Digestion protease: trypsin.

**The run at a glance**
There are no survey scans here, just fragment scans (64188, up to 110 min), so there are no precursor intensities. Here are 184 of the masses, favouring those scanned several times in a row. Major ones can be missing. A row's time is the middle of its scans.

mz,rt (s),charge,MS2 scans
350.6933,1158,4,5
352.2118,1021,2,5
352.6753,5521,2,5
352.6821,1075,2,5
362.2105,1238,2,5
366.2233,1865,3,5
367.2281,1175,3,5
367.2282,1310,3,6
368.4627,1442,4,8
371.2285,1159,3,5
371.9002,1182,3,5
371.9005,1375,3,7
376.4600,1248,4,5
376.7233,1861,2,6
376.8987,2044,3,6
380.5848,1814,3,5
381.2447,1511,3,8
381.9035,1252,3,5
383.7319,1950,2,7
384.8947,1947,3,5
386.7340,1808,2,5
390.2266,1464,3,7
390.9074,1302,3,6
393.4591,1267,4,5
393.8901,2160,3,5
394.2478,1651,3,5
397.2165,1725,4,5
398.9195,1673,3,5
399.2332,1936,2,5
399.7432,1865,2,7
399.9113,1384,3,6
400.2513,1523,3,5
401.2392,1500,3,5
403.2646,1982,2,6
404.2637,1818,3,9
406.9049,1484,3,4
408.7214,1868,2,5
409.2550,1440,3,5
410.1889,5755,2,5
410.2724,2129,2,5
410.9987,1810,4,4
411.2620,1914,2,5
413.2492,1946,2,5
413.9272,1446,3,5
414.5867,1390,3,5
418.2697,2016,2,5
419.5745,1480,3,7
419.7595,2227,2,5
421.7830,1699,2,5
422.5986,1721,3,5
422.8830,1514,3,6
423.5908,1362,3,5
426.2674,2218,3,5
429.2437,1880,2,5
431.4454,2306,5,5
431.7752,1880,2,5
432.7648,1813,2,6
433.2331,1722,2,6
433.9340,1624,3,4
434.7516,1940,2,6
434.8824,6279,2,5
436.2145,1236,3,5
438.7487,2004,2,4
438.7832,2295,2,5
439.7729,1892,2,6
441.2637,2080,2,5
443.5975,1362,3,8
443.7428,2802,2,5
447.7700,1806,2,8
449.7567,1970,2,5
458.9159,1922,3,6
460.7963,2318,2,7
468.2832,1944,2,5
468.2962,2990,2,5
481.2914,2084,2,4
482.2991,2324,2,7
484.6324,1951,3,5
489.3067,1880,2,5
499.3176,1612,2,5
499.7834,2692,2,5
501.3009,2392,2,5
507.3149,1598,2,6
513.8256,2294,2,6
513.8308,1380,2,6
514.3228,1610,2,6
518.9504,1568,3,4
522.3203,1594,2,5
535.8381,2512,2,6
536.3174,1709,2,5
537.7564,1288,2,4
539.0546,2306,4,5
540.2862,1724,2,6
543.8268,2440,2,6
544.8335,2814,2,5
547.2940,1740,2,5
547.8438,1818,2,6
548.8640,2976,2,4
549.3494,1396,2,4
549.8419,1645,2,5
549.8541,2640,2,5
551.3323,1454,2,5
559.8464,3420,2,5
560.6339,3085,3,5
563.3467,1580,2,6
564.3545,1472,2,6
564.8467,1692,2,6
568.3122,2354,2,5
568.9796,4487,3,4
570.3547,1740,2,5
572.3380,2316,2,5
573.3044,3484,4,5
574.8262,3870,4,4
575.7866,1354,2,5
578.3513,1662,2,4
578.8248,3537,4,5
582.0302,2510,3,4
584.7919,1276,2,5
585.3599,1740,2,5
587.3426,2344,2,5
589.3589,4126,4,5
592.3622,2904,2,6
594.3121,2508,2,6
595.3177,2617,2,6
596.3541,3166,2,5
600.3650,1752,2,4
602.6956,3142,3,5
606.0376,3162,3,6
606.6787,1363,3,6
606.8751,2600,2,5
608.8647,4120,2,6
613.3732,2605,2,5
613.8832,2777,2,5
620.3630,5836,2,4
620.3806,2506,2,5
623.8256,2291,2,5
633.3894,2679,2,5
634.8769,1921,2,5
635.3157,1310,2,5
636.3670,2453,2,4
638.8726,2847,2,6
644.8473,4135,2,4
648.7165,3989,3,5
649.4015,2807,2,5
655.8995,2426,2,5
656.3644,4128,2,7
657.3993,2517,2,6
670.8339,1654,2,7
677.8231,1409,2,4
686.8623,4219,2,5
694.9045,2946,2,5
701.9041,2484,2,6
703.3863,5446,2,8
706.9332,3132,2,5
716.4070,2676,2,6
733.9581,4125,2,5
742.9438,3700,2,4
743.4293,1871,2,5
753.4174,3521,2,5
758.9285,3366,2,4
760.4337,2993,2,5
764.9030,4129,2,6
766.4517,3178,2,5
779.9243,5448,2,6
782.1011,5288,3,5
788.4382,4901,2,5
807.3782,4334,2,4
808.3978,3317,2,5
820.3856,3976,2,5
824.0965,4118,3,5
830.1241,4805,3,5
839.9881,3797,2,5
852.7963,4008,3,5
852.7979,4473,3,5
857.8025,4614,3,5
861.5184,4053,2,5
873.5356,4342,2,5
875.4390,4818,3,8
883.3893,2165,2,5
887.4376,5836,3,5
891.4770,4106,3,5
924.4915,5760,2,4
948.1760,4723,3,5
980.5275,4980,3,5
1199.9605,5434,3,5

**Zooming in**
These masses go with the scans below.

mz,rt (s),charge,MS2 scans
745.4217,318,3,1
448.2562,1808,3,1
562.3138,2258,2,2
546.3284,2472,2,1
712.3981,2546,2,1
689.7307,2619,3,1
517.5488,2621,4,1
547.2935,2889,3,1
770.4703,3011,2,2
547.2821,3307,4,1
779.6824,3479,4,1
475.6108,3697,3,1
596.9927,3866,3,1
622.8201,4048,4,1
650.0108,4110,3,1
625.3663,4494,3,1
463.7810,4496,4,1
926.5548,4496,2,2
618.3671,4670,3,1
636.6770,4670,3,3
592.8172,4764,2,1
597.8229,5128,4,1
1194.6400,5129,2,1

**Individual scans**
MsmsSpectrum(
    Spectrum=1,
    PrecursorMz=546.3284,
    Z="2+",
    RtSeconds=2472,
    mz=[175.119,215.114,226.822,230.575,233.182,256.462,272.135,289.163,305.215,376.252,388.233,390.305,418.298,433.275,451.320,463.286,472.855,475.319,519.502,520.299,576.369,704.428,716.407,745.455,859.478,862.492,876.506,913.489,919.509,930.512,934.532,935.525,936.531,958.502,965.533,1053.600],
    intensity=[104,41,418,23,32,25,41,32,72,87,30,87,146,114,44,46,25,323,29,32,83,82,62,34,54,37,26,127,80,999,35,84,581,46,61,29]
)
Sequences that fit: {"[TMTpro]-ASLQVGGR": "90%"}
Ion assignments:
175.119 y1
376.252 b1
576.369 b3
704.428 b4
305.215 tag ion
716.407 y7
463.286 b2
272.135 y3-NH3
215.114 y2-NH3
289.163 y3
388.233 y4

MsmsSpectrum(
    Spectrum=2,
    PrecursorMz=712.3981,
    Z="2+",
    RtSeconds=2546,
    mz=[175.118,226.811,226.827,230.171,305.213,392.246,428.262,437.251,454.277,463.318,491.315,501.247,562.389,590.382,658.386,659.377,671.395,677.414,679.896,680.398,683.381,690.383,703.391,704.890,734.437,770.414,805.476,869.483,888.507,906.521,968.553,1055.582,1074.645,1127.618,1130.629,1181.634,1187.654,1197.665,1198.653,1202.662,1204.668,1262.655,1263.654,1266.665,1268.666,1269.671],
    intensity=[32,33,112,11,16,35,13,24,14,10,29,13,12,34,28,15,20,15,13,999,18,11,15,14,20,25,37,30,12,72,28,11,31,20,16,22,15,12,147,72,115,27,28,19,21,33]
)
Sequences that fit: {"[TMTpro]-SVVSGATPVM[Oxidation]R": "90%"}
Ion assignments:
680.398 parent-CH4SO^2
906.521 b7
805.476 b6
392.246 b1
590.382 b3
175.118 y1
869.483 y9-CH4SO
491.315 b2
968.553 y10-CH4SO
770.414 y8-CH4SO
734.437 b5
683.381 y7-CH4SO
305.213 tag ion
677.414 b4
703.391 parent-H2O^2
454.277 y4-CH4SO
501.247 y4-NH3
562.389 a3
888.507 b7-H2O
463.318 a2

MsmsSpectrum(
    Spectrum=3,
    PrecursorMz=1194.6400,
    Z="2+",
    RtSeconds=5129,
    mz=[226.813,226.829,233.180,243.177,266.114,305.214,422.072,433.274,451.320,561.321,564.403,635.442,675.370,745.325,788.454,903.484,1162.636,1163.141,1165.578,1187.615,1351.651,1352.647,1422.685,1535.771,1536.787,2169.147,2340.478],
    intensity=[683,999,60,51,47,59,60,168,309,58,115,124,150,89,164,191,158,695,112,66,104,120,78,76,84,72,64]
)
Sequences that fit: {"[TMTpro]-QQNIDFDADALAM[Oxidation]ALK[TMTpro]": "99%"}
Ion assignments:
451.320 y1
903.484 b5
433.274 b1
788.454 b4
1162.636 parent-CH4SO^2
675.370 b3
635.442 y3
1352.647 b9+i
564.403 y2
1165.578 b7
1351.651 b9
1536.787 b11+i
1422.685 b10
1535.771 b11
305.214 tag ion
561.321 b2

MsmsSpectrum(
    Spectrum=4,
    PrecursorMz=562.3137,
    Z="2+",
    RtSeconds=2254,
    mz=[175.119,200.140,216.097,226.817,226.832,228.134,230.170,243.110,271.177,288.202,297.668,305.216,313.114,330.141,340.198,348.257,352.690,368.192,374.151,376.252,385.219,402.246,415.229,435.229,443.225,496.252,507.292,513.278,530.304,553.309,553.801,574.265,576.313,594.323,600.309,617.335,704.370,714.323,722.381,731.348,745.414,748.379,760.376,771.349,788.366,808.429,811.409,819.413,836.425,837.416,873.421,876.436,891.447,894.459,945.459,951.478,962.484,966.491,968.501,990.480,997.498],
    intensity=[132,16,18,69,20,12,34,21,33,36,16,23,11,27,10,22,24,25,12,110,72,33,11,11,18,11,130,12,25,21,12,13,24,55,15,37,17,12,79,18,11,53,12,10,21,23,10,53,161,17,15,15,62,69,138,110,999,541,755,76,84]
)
Sequences that fit: {"[TMTpro]-AMSQNLR": "99%"}
Ion assignments:
836.425 b5
175.119 y1
507.292 b2
376.252 b1
722.381 b4
385.219 y3-NH3
594.323 b3
748.379 y6
617.335 y5
288.202 y2
271.177 y2-NH3
402.246 y3
330.141 SQN internal
530.304 y4
576.313 b3-H2O
305.216 tag ion
808.429 a5
348.257 a1
553.309 parent-H2O^2
443.225 SQNL internal
731.348 y6-NH3
704.370 b4-H2O
600.309 y5-NH3
553.801 parent-NH3^2
513.278 y4-NH3

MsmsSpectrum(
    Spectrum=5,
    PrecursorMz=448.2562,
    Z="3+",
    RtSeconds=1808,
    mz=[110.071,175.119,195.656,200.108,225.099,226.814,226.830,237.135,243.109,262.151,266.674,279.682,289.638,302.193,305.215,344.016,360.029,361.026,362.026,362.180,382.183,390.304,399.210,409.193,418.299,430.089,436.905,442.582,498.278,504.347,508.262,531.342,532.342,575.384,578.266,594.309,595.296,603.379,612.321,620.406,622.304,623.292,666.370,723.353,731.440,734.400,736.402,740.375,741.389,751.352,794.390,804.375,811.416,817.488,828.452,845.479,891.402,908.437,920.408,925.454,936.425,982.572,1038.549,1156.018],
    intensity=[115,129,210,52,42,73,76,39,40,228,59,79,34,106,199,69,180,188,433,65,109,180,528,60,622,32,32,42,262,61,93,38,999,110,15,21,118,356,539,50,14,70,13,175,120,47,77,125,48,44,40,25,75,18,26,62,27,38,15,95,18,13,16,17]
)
Sequences that fit: {"[TMTpro]-INAQNVHSR": "99%"}
Ion assignments:
532.342 b2
418.299 b1
612.321 y5
399.210 y3
603.379 b3
498.278 y4
262.151 y2
305.215 tag ion
390.304 a1
723.353 y6-NH3
175.119 y1
740.375 y6
731.440 b4
595.296 y5-NH3
110.071 Imm-H
575.384 a3
382.183 y3-NH3
925.454 y8
811.416 y7
362.180 y6-NH3^2
845.479 b5
504.347 a2
200.108 y3^2
225.099 HS internal
442.582 parent-NH3^3
794.390 y7-NH3
243.109 QN internal
237.135 VH internal
908.437 y8-NH3
828.452 b5-NH3
594.309 y5-H2O
817.488 a5

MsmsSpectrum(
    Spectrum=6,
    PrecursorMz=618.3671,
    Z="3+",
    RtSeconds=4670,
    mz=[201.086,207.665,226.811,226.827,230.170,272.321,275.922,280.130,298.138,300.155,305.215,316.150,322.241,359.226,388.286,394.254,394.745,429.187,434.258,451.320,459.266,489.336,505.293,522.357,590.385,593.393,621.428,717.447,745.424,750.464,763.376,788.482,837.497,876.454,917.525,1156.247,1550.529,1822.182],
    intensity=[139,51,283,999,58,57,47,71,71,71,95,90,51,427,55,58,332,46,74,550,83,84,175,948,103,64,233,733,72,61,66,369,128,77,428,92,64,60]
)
Sequences that fit: {"[TMTpro]-Q[Deamidated]AIVAEVSEVAK[TMTpro]": "99%"}
Ion assignments:
522.357 y2
717.447 b4
451.320 y1
917.525 b6
788.482 b5
621.428 y3
505.293 b2
201.086 AE internal
837.497 y5
590.385 a3
305.215 tag ion
316.150 EVS internal
434.258 b1
300.155 VAE internal
298.138 EVS-H2O internal
750.464 y4

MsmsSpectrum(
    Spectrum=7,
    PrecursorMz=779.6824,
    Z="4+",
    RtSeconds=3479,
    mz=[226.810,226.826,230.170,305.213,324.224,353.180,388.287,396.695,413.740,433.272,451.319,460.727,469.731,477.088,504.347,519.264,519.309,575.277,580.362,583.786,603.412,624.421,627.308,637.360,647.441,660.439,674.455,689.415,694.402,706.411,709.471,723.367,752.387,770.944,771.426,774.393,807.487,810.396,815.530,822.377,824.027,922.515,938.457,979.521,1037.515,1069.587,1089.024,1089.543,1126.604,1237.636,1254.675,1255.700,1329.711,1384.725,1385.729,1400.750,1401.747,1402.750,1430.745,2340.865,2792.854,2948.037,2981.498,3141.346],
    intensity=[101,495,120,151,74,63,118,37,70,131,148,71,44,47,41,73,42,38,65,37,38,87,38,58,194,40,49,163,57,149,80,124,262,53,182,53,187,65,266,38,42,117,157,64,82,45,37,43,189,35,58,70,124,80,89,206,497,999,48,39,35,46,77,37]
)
Sequences that fit: {"[TMTpro]-MESASQVESSEGTAVAK[TMTpro]PAPVK[TMTpro]": "90%"}
Ion assignments:
815.530 y5
647.441 y3
938.457 b6
305.213 tag ion
451.319 y1
723.367 b4
624.421 y6^2
1037.515 b7
709.471 y8^2
324.224 y3^2
810.396 b5
824.027 y11^2

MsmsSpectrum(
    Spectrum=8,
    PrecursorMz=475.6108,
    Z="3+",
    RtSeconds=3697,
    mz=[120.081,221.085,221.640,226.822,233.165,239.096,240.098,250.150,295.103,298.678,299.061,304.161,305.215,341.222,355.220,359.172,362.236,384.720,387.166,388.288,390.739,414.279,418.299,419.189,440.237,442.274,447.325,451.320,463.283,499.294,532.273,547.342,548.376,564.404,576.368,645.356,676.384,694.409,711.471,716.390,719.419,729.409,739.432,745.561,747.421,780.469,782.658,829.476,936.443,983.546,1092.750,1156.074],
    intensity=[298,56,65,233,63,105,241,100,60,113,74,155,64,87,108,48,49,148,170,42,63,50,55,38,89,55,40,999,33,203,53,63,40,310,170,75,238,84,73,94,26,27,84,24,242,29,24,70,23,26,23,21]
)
Sequences that fit: {"[TMTpro]-HGPLALIDER": "99%"}
Ion assignments:
499.294 b2
304.161 y2
298.678 b3^2
355.220 b4^2
250.150 b2^2
716.390 y6
645.356 y5
829.476 y7
221.640 b1^2
305.215 tag ion
390.739 b5^2
442.274 b1
532.273 y4
414.279 a1
419.189 y3
780.469 b5
983.546 y9

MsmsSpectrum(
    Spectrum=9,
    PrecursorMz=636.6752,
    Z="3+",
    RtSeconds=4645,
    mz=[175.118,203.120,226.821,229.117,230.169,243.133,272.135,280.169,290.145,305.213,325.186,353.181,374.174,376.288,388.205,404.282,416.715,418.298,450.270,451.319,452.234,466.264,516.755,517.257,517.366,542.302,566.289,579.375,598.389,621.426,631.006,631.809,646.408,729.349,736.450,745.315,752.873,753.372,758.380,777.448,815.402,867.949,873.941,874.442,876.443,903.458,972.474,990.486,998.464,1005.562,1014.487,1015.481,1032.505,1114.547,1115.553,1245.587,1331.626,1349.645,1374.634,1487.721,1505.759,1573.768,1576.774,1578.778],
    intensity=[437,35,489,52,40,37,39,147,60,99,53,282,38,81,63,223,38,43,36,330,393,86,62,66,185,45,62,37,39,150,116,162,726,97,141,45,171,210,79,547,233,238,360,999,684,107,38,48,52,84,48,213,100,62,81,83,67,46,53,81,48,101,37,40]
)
Sequences that fit: {"[TMTpro]-VLEMVEAGSELRDR": "99%"}
Ion assignments:
646.408 b3
777.448 b4
175.118 y1
452.234 y8^2
815.402 y7-NH3
404.282 b1
1015.481 y9-NH3
753.372 y13^2+i
517.366 b2
752.873 y13^2
631.809 y11^2
280.169 y4^2
631.006 parent-NH3^3
903.458 y8
1032.505 y9
305.213 tag ion
1005.562 b6
1245.587 y11-NH3
376.288 a1
1115.553 y10-NH3+i
1487.721 y13-NH3
758.380 y6-NH3
517.257 y9^2+i
388.205 y6^2
1114.547 y10-NH3
566.289 y10^2
516.755 y9^2
290.145 y2
1374.634 y12-NH3
229.117 VE internal
1014.487 y9-H2O
542.302 y4-NH3
272.135 y2-H2O
374.174 LEM internal
416.715 y7^2
243.133 LE internal

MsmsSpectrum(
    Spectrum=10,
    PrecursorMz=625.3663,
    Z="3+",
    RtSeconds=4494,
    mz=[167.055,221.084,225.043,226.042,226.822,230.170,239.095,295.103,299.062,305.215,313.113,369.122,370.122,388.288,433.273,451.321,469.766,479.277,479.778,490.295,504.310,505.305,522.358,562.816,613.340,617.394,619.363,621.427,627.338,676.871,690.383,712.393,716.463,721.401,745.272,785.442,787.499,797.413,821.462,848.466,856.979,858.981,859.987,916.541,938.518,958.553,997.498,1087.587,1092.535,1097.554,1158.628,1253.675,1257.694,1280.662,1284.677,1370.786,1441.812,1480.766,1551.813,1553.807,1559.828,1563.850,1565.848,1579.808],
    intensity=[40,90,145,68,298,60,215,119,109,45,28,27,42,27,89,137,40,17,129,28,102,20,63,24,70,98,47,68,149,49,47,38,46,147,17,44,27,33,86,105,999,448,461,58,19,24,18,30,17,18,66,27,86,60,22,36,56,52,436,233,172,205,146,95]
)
Sequences that fit: unknown

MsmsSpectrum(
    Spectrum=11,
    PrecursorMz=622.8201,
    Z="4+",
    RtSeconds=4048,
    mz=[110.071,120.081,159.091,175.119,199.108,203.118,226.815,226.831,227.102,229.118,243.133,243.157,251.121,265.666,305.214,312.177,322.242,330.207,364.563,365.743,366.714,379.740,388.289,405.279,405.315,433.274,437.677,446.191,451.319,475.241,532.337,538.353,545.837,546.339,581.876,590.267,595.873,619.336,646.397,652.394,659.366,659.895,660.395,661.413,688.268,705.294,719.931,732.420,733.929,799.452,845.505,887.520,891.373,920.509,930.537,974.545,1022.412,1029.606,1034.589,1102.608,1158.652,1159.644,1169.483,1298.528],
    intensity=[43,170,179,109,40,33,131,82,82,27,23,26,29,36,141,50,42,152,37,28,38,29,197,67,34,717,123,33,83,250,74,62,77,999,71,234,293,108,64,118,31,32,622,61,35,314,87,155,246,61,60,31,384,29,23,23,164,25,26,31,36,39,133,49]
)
Sequences that fit: {"[TMTpro]-QPEK[TMTpro]VEFMWDDYHR": "99%"}
Ion assignments:
546.339 b4^2
433.274 b1
660.395 b6^2
891.373 y6
705.294 y5
595.873 b5^2
475.241 y3
733.929 b7^2
590.267 y4
159.091 Imm-W
120.081 Imm-F
1022.412 y7
305.214 tag ion
1169.483 y8
437.677 y6-NH3^2
175.119 y1
227.102 PE internal
405.279 a1
799.452 b8^2
312.177 y2
1298.528 y9
110.071 Imm-H
199.108 PE-CO internal
688.268 y5-NH3
446.191 y6^2
659.366 b3
887.520 PEK[TMTpro]VE internal
229.118 VE internal
1034.589 PEK[TMTpro]VEF internal
Probable co-eluting peptide: [TMTpro]-EQGLLEQINSK[TMTpro] (3+), giving y1 451.319, y2 538.353, b3 619.336, y3 652.394, b4 732.420, b5 845.505, b6 974.545, b7 1102.608

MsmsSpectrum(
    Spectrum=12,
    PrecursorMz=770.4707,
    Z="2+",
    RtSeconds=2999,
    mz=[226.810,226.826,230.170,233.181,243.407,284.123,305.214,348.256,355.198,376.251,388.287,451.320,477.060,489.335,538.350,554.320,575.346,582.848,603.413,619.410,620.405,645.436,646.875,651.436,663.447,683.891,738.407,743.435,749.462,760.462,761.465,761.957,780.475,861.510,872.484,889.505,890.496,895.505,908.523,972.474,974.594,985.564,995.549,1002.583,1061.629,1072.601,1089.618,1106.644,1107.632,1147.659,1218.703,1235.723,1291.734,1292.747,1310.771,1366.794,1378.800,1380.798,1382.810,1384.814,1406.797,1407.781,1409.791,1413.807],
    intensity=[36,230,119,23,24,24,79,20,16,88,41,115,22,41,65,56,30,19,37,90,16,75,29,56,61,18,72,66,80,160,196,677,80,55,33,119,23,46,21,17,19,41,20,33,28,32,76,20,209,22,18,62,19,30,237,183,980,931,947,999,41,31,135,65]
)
Sequences that fit: {"[TMTpro]-AIRDELSK[TMTpro]": "99%"}
Ion assignments:
761.957 parent-NH3^2
761.465 parent-H2O^2
760.462 b4
889.505 b5
451.320 y1
376.251 b1
780.475 y4
305.214 tag ion
1089.618 b7
645.436 b3
743.435 b4-NH3
538.350 y2
651.436 y3
861.510 a5
895.505 y5
985.564 b6-NH3
489.335 b2
1002.583 b6
872.484 b5-NH3
1072.601 b7-NH3
1061.629 a7
1147.659 y7-NH3
348.256 a1
582.848 y7^2
974.594 a6

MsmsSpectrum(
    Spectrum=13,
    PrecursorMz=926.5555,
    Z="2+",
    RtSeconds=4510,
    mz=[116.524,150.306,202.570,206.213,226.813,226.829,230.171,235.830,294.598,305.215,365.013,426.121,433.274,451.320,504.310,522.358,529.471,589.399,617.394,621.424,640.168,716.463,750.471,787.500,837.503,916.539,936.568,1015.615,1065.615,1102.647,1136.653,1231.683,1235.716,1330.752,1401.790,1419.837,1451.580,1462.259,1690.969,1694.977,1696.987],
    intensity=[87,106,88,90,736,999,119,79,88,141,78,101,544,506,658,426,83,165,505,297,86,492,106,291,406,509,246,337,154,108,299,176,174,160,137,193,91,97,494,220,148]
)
Compared with scan 6, this peptide measures about 0.98 Da lighter. Recurring here: that scan's y1, y2, y3, y4 and y5. Moved by the same mass: scan 6's b1 to 433.274, b2 to 504.310, b4 to 716.463, b5 to 787.500, b6 to 916.539.
Sequences that fit: {"[TMTpro]-QAIVAEVSEVAK[TMTpro]": "99%"}
Ion assignments:
504.310 b2
433.274 b1
916.539 b6
451.320 y1
617.394 b3
716.463 b4
522.358 y2
837.503 y5
1015.615 b7
1136.653 y8
621.424 y3
787.500 b5
936.568 y6
1419.837 y11
1231.683 b9
1235.716 y9
589.399 a3
1330.752 b10
1065.615 y7
305.215 tag ion
1401.790 b11
1102.647 b8
750.471 y4

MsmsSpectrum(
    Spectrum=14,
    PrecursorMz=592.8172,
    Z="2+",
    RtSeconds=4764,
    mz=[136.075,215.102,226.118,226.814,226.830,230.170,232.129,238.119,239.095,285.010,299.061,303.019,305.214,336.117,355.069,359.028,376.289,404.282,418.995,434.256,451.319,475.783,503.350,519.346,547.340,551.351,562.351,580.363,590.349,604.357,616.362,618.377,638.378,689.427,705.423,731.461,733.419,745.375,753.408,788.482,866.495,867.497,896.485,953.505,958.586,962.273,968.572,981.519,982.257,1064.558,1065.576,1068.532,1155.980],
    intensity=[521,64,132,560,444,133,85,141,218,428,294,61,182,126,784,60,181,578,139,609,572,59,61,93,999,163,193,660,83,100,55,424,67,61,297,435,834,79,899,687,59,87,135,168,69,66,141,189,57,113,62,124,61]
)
Sequences that fit: {"[TMTpro]-ELWYGNV": "45%", "something else": "55%"}
Ion assignments:
547.340 b2
733.419 b3
434.256 b1
136.075 Imm-Y
705.423 a3
305.214 tag ion
953.505 b5
896.485 b4
519.346 a2
232.129 y2
215.102 y2-NH3

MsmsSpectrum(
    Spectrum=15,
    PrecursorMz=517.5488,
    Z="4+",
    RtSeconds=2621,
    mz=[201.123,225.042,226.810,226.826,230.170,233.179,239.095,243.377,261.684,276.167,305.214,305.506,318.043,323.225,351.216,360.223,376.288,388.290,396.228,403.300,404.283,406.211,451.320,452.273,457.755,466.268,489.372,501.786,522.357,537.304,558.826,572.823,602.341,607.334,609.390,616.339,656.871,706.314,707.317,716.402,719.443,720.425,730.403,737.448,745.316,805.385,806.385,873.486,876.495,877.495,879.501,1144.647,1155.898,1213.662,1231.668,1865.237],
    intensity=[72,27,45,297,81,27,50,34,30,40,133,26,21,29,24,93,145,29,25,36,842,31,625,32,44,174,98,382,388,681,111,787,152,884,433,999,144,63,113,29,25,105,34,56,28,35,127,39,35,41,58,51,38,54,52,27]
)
Sequences that fit: {"[TMTpro]-RLNNEAAASVQSAK[TMTpro]": "99%"}
Ion assignments:
616.339 b9^2
607.334 b9-H2O^2
572.823 b8^2
537.304 b7^2
451.320 y1
609.390 y3
522.357 y2
501.786 b6^2
466.268 b5^2
656.871 b10-H2O^2
305.214 tag ion
720.425 y4-NH3
360.223 y4-H2O^2
737.448 y4
1213.662 b9-H2O
1231.668 b9
1144.647 b8
457.755 b5-NH3^2
261.684 y2^2
719.443 y4-H2O

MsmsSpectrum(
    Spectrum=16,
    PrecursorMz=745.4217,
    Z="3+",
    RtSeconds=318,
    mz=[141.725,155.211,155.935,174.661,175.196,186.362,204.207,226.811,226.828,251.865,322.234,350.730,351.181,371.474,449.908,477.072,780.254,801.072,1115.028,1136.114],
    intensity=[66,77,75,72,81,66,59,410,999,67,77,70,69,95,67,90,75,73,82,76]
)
Sequences that fit: unidentified

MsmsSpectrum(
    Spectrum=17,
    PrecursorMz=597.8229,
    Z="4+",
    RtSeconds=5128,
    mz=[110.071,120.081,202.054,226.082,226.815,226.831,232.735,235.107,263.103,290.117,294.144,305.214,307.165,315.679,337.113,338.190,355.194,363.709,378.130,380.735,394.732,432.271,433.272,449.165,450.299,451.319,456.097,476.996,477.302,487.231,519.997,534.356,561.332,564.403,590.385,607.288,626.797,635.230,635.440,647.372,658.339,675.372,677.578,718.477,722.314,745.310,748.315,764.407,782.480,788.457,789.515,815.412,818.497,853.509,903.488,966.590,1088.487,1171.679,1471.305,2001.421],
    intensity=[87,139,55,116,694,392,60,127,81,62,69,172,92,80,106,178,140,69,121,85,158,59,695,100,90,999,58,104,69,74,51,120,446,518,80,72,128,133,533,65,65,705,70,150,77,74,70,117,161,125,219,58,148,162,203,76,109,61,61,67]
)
Same neutral mass as scan 3, at another charge and at about the same time. Recurring here: that scan's b1, b2, b3, b4, b5, y1, y2 and y3.
Sequences that fit: {"[TMTpro]-QQNIDFDADALAM[Oxidation]ALK[TMTpro]": "99%"}
Ion assignments:
451.319 y1
675.372 b3
433.272 b1
635.440 y3
564.403 y2
561.332 b2
789.515 y5-CH4SO
903.488 b5
305.214 tag ion
853.509 y5
782.480 y4
718.477 y4-CH4SO
120.081 Imm-F
235.107 DF-CO internal
788.457 b4
378.130 DFD internal
449.165 DFDA internal
263.103 DF internal
966.590 y6
647.372 a3
290.117 AM[Oxidation]A internal

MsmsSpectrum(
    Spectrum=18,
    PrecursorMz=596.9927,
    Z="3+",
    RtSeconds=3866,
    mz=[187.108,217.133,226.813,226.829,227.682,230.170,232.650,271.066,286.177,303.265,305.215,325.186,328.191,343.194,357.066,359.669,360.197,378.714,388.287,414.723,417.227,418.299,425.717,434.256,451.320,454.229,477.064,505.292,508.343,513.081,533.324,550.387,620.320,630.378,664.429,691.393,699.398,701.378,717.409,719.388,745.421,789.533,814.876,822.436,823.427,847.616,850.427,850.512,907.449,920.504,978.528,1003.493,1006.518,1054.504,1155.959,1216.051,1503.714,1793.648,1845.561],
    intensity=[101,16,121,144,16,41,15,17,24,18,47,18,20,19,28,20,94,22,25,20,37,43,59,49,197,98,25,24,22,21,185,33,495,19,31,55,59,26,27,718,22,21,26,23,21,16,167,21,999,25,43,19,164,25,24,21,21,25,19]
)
Sequences that fit: not identified

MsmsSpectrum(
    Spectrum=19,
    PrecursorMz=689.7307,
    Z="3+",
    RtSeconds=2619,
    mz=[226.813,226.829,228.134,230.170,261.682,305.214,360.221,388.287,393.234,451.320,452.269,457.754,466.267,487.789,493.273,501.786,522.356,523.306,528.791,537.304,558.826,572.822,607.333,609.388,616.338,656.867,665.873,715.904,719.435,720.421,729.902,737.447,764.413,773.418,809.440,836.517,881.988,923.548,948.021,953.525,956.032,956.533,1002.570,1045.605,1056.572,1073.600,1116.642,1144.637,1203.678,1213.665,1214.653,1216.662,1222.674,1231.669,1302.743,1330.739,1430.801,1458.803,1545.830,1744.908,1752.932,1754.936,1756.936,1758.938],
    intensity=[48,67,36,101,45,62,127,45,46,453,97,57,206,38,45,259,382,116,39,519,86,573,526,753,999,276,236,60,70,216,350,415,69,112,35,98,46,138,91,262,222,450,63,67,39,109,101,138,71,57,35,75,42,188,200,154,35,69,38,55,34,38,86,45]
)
The same neutral mass as scan 15, in a different charge state and at about the same time. Shared peaks include that scan's b8^2, b9, b9^2, y1, y2, y2^2, y3 and y4.
Sequences that fit: {"[TMTpro]-RLNNEAAASVQSAK[TMTpro]": "99%"}
Ion assignments:
616.338 b9^2
609.388 y3
572.822 b8^2
607.333 b9-H2O^2
537.304 b7^2
451.320 y1
737.447 y4
522.356 y2
729.902 b11^2
656.867 b10-H2O^2
501.786 b6^2
665.873 b10^2
720.421 y4-NH3
466.267 b5^2
1302.743 a10
1231.669 b9
1330.739 b10
1144.637 b8
923.548 y6
360.221 y4-H2O^2
773.418 b12^2
1073.600 b7
1116.642 a8
836.517 y5
1203.678 a9
719.435 y4-H2O
1458.803 b11
764.413 b12-H2O^2
1045.605 a7
1002.570 b6
305.214 tag ion
457.754 b5-NH3^2
1213.665 b9-H2O
393.234 b4-NH3^2
493.273 b6-NH3^2
261.682 y2^2
1056.572 b7-NH3
528.791 b7-NH3^2
1545.830 b12
228.134 LN internal
1214.653 b9-NH3
1430.801 a11

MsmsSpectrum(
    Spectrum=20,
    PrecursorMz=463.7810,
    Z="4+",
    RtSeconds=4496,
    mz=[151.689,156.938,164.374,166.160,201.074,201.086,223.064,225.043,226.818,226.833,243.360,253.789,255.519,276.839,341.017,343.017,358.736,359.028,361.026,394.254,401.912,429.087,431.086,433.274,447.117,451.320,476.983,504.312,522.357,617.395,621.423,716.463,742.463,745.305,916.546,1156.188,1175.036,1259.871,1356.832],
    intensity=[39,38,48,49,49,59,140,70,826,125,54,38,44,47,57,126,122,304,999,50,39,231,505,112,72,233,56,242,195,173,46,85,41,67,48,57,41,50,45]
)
Same neutral mass as scan 13, in a different charge state and at about the same time. The peaks in common include that scan's b1, b2, b3, b4, b6, y1, y2 and y3.
Sequences that fit: {"[TMTpro]-QAIVAEVSEVAK[TMTpro]": "99%"}
Ion assignments:
504.312 b2
451.320 y1
522.357 y2
617.395 b3
433.274 b1
716.463 b4
916.546 b6
621.423 y3

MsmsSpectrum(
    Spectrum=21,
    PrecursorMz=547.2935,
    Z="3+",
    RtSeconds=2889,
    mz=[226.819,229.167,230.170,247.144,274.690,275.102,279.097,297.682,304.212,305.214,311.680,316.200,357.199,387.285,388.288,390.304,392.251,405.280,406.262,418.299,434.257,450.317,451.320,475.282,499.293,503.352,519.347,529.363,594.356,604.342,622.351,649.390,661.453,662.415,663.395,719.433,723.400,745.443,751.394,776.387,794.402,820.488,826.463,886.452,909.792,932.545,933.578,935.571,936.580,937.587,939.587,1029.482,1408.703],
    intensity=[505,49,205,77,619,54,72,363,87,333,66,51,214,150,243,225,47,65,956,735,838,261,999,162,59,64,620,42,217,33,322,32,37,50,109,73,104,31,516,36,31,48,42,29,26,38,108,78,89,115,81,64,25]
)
Sequences that fit: no reliable match

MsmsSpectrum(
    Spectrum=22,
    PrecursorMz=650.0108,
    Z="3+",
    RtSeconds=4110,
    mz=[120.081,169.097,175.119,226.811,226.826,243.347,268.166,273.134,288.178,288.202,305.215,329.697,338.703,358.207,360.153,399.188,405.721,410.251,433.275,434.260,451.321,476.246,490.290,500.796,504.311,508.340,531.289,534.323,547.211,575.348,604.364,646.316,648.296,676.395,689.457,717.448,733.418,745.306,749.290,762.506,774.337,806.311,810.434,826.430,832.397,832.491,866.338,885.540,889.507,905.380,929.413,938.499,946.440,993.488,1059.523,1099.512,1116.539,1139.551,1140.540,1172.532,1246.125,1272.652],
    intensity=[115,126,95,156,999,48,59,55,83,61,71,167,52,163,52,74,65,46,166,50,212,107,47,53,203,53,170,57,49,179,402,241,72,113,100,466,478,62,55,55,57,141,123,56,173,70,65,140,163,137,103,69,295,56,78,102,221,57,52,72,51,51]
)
Sequences that fit: {"[TMTpro]-QAATGVGLNWDENLR": "99%"}
Ion assignments:
733.418 b5
946.440 y7
646.316 y5
1116.539 y9
504.311 b2
575.348 b3
832.397 y6
531.289 y4
433.275 b1
889.507 b7
676.395 b4
929.413 y7-NH3
1099.512 y9-NH3
175.119 y1
1059.523 y8
305.215 tag ion
832.491 b6
288.202 y2

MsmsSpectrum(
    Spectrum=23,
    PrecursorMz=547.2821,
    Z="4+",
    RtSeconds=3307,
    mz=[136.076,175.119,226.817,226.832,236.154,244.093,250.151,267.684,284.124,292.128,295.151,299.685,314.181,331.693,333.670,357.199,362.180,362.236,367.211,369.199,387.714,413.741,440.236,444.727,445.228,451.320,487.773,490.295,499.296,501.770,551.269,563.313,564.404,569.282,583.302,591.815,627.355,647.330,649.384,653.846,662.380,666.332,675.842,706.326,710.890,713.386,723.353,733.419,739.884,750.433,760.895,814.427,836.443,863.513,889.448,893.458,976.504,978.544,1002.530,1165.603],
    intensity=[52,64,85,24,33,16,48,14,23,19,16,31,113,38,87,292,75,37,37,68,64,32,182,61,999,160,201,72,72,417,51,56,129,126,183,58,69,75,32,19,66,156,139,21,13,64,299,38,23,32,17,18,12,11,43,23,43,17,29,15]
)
Sequences that fit: {"[TMTpro]-GQHFDIYQGIGPEAGHR": "99%"}
Ion assignments:
445.228 b5^2
501.770 b6^2
723.353 y7
583.302 b7^2
440.236 y4
666.332 y6
675.842 b9^2
569.282 y5
314.181 b3^2
333.670 y6^2
362.180 y7^2
647.330 b8^2
490.295 b2
627.355 b3
369.199 y3
175.119 y1
387.714 b4^2
136.076 Imm-Y
551.269 y5-H2O
889.448 b5
362.236 b1
1002.530 b6
284.124 GPE internal
893.458 y9
706.326 y7-NH3
292.128 YQ internal
760.895 b11^2
295.151 y2-NH3
1165.603 b7
836.443 y8

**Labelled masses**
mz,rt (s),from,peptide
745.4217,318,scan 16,unassigned
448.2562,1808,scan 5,[TMTpro]-INAQNVHSR
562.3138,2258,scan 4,[TMTpro]-AMSQNLR
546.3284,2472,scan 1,[TMTpro]-ASLQVGGR
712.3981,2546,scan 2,[TMTpro]-SVVSGATPVM[Oxidation]R
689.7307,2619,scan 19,[TMTpro]-RLNNEAAASVQSAK[TMTpro]
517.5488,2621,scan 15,[TMTpro]-RLNNEAAASVQSAK[TMTpro]
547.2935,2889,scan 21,unassigned
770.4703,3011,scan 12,[TMTpro]-AIRDELSK[TMTpro]
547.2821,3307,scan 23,[TMTpro]-GQHFDIYQGIGPEAGHR
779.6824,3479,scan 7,[TMTpro]-MESASQVESSEGTAVAK[TMTpro]PAPVK[TMTpro]
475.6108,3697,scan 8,[TMTpro]-HGPLALIDER
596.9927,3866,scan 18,unassigned
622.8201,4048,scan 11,[TMTpro]-QPEK[TMTpro]VEFMWDDYHR
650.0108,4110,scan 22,[TMTpro]-QAATGVGLNWDENLR
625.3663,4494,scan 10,unassigned
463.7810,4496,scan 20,[TMTpro]-QAIVAEVSEVAK[TMTpro]
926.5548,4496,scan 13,[TMTpro]-QAIVAEVSEVAK[TMTpro]
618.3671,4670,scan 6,[TMTpro]-Q[Deamidated]AIVAEVSEVAK[TMTpro]
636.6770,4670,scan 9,[TMTpro]-VLEMVEAGSELRDR
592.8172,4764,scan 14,[TMTpro]-ELWYGNV (only a guess)
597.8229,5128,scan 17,[TMTpro]-QQNIDFDADALAM[Oxidation]ALK[TMTpro]
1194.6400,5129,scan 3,[TMTpro]-QQNIDFDADALAM[Oxidation]ALK[TMTpro]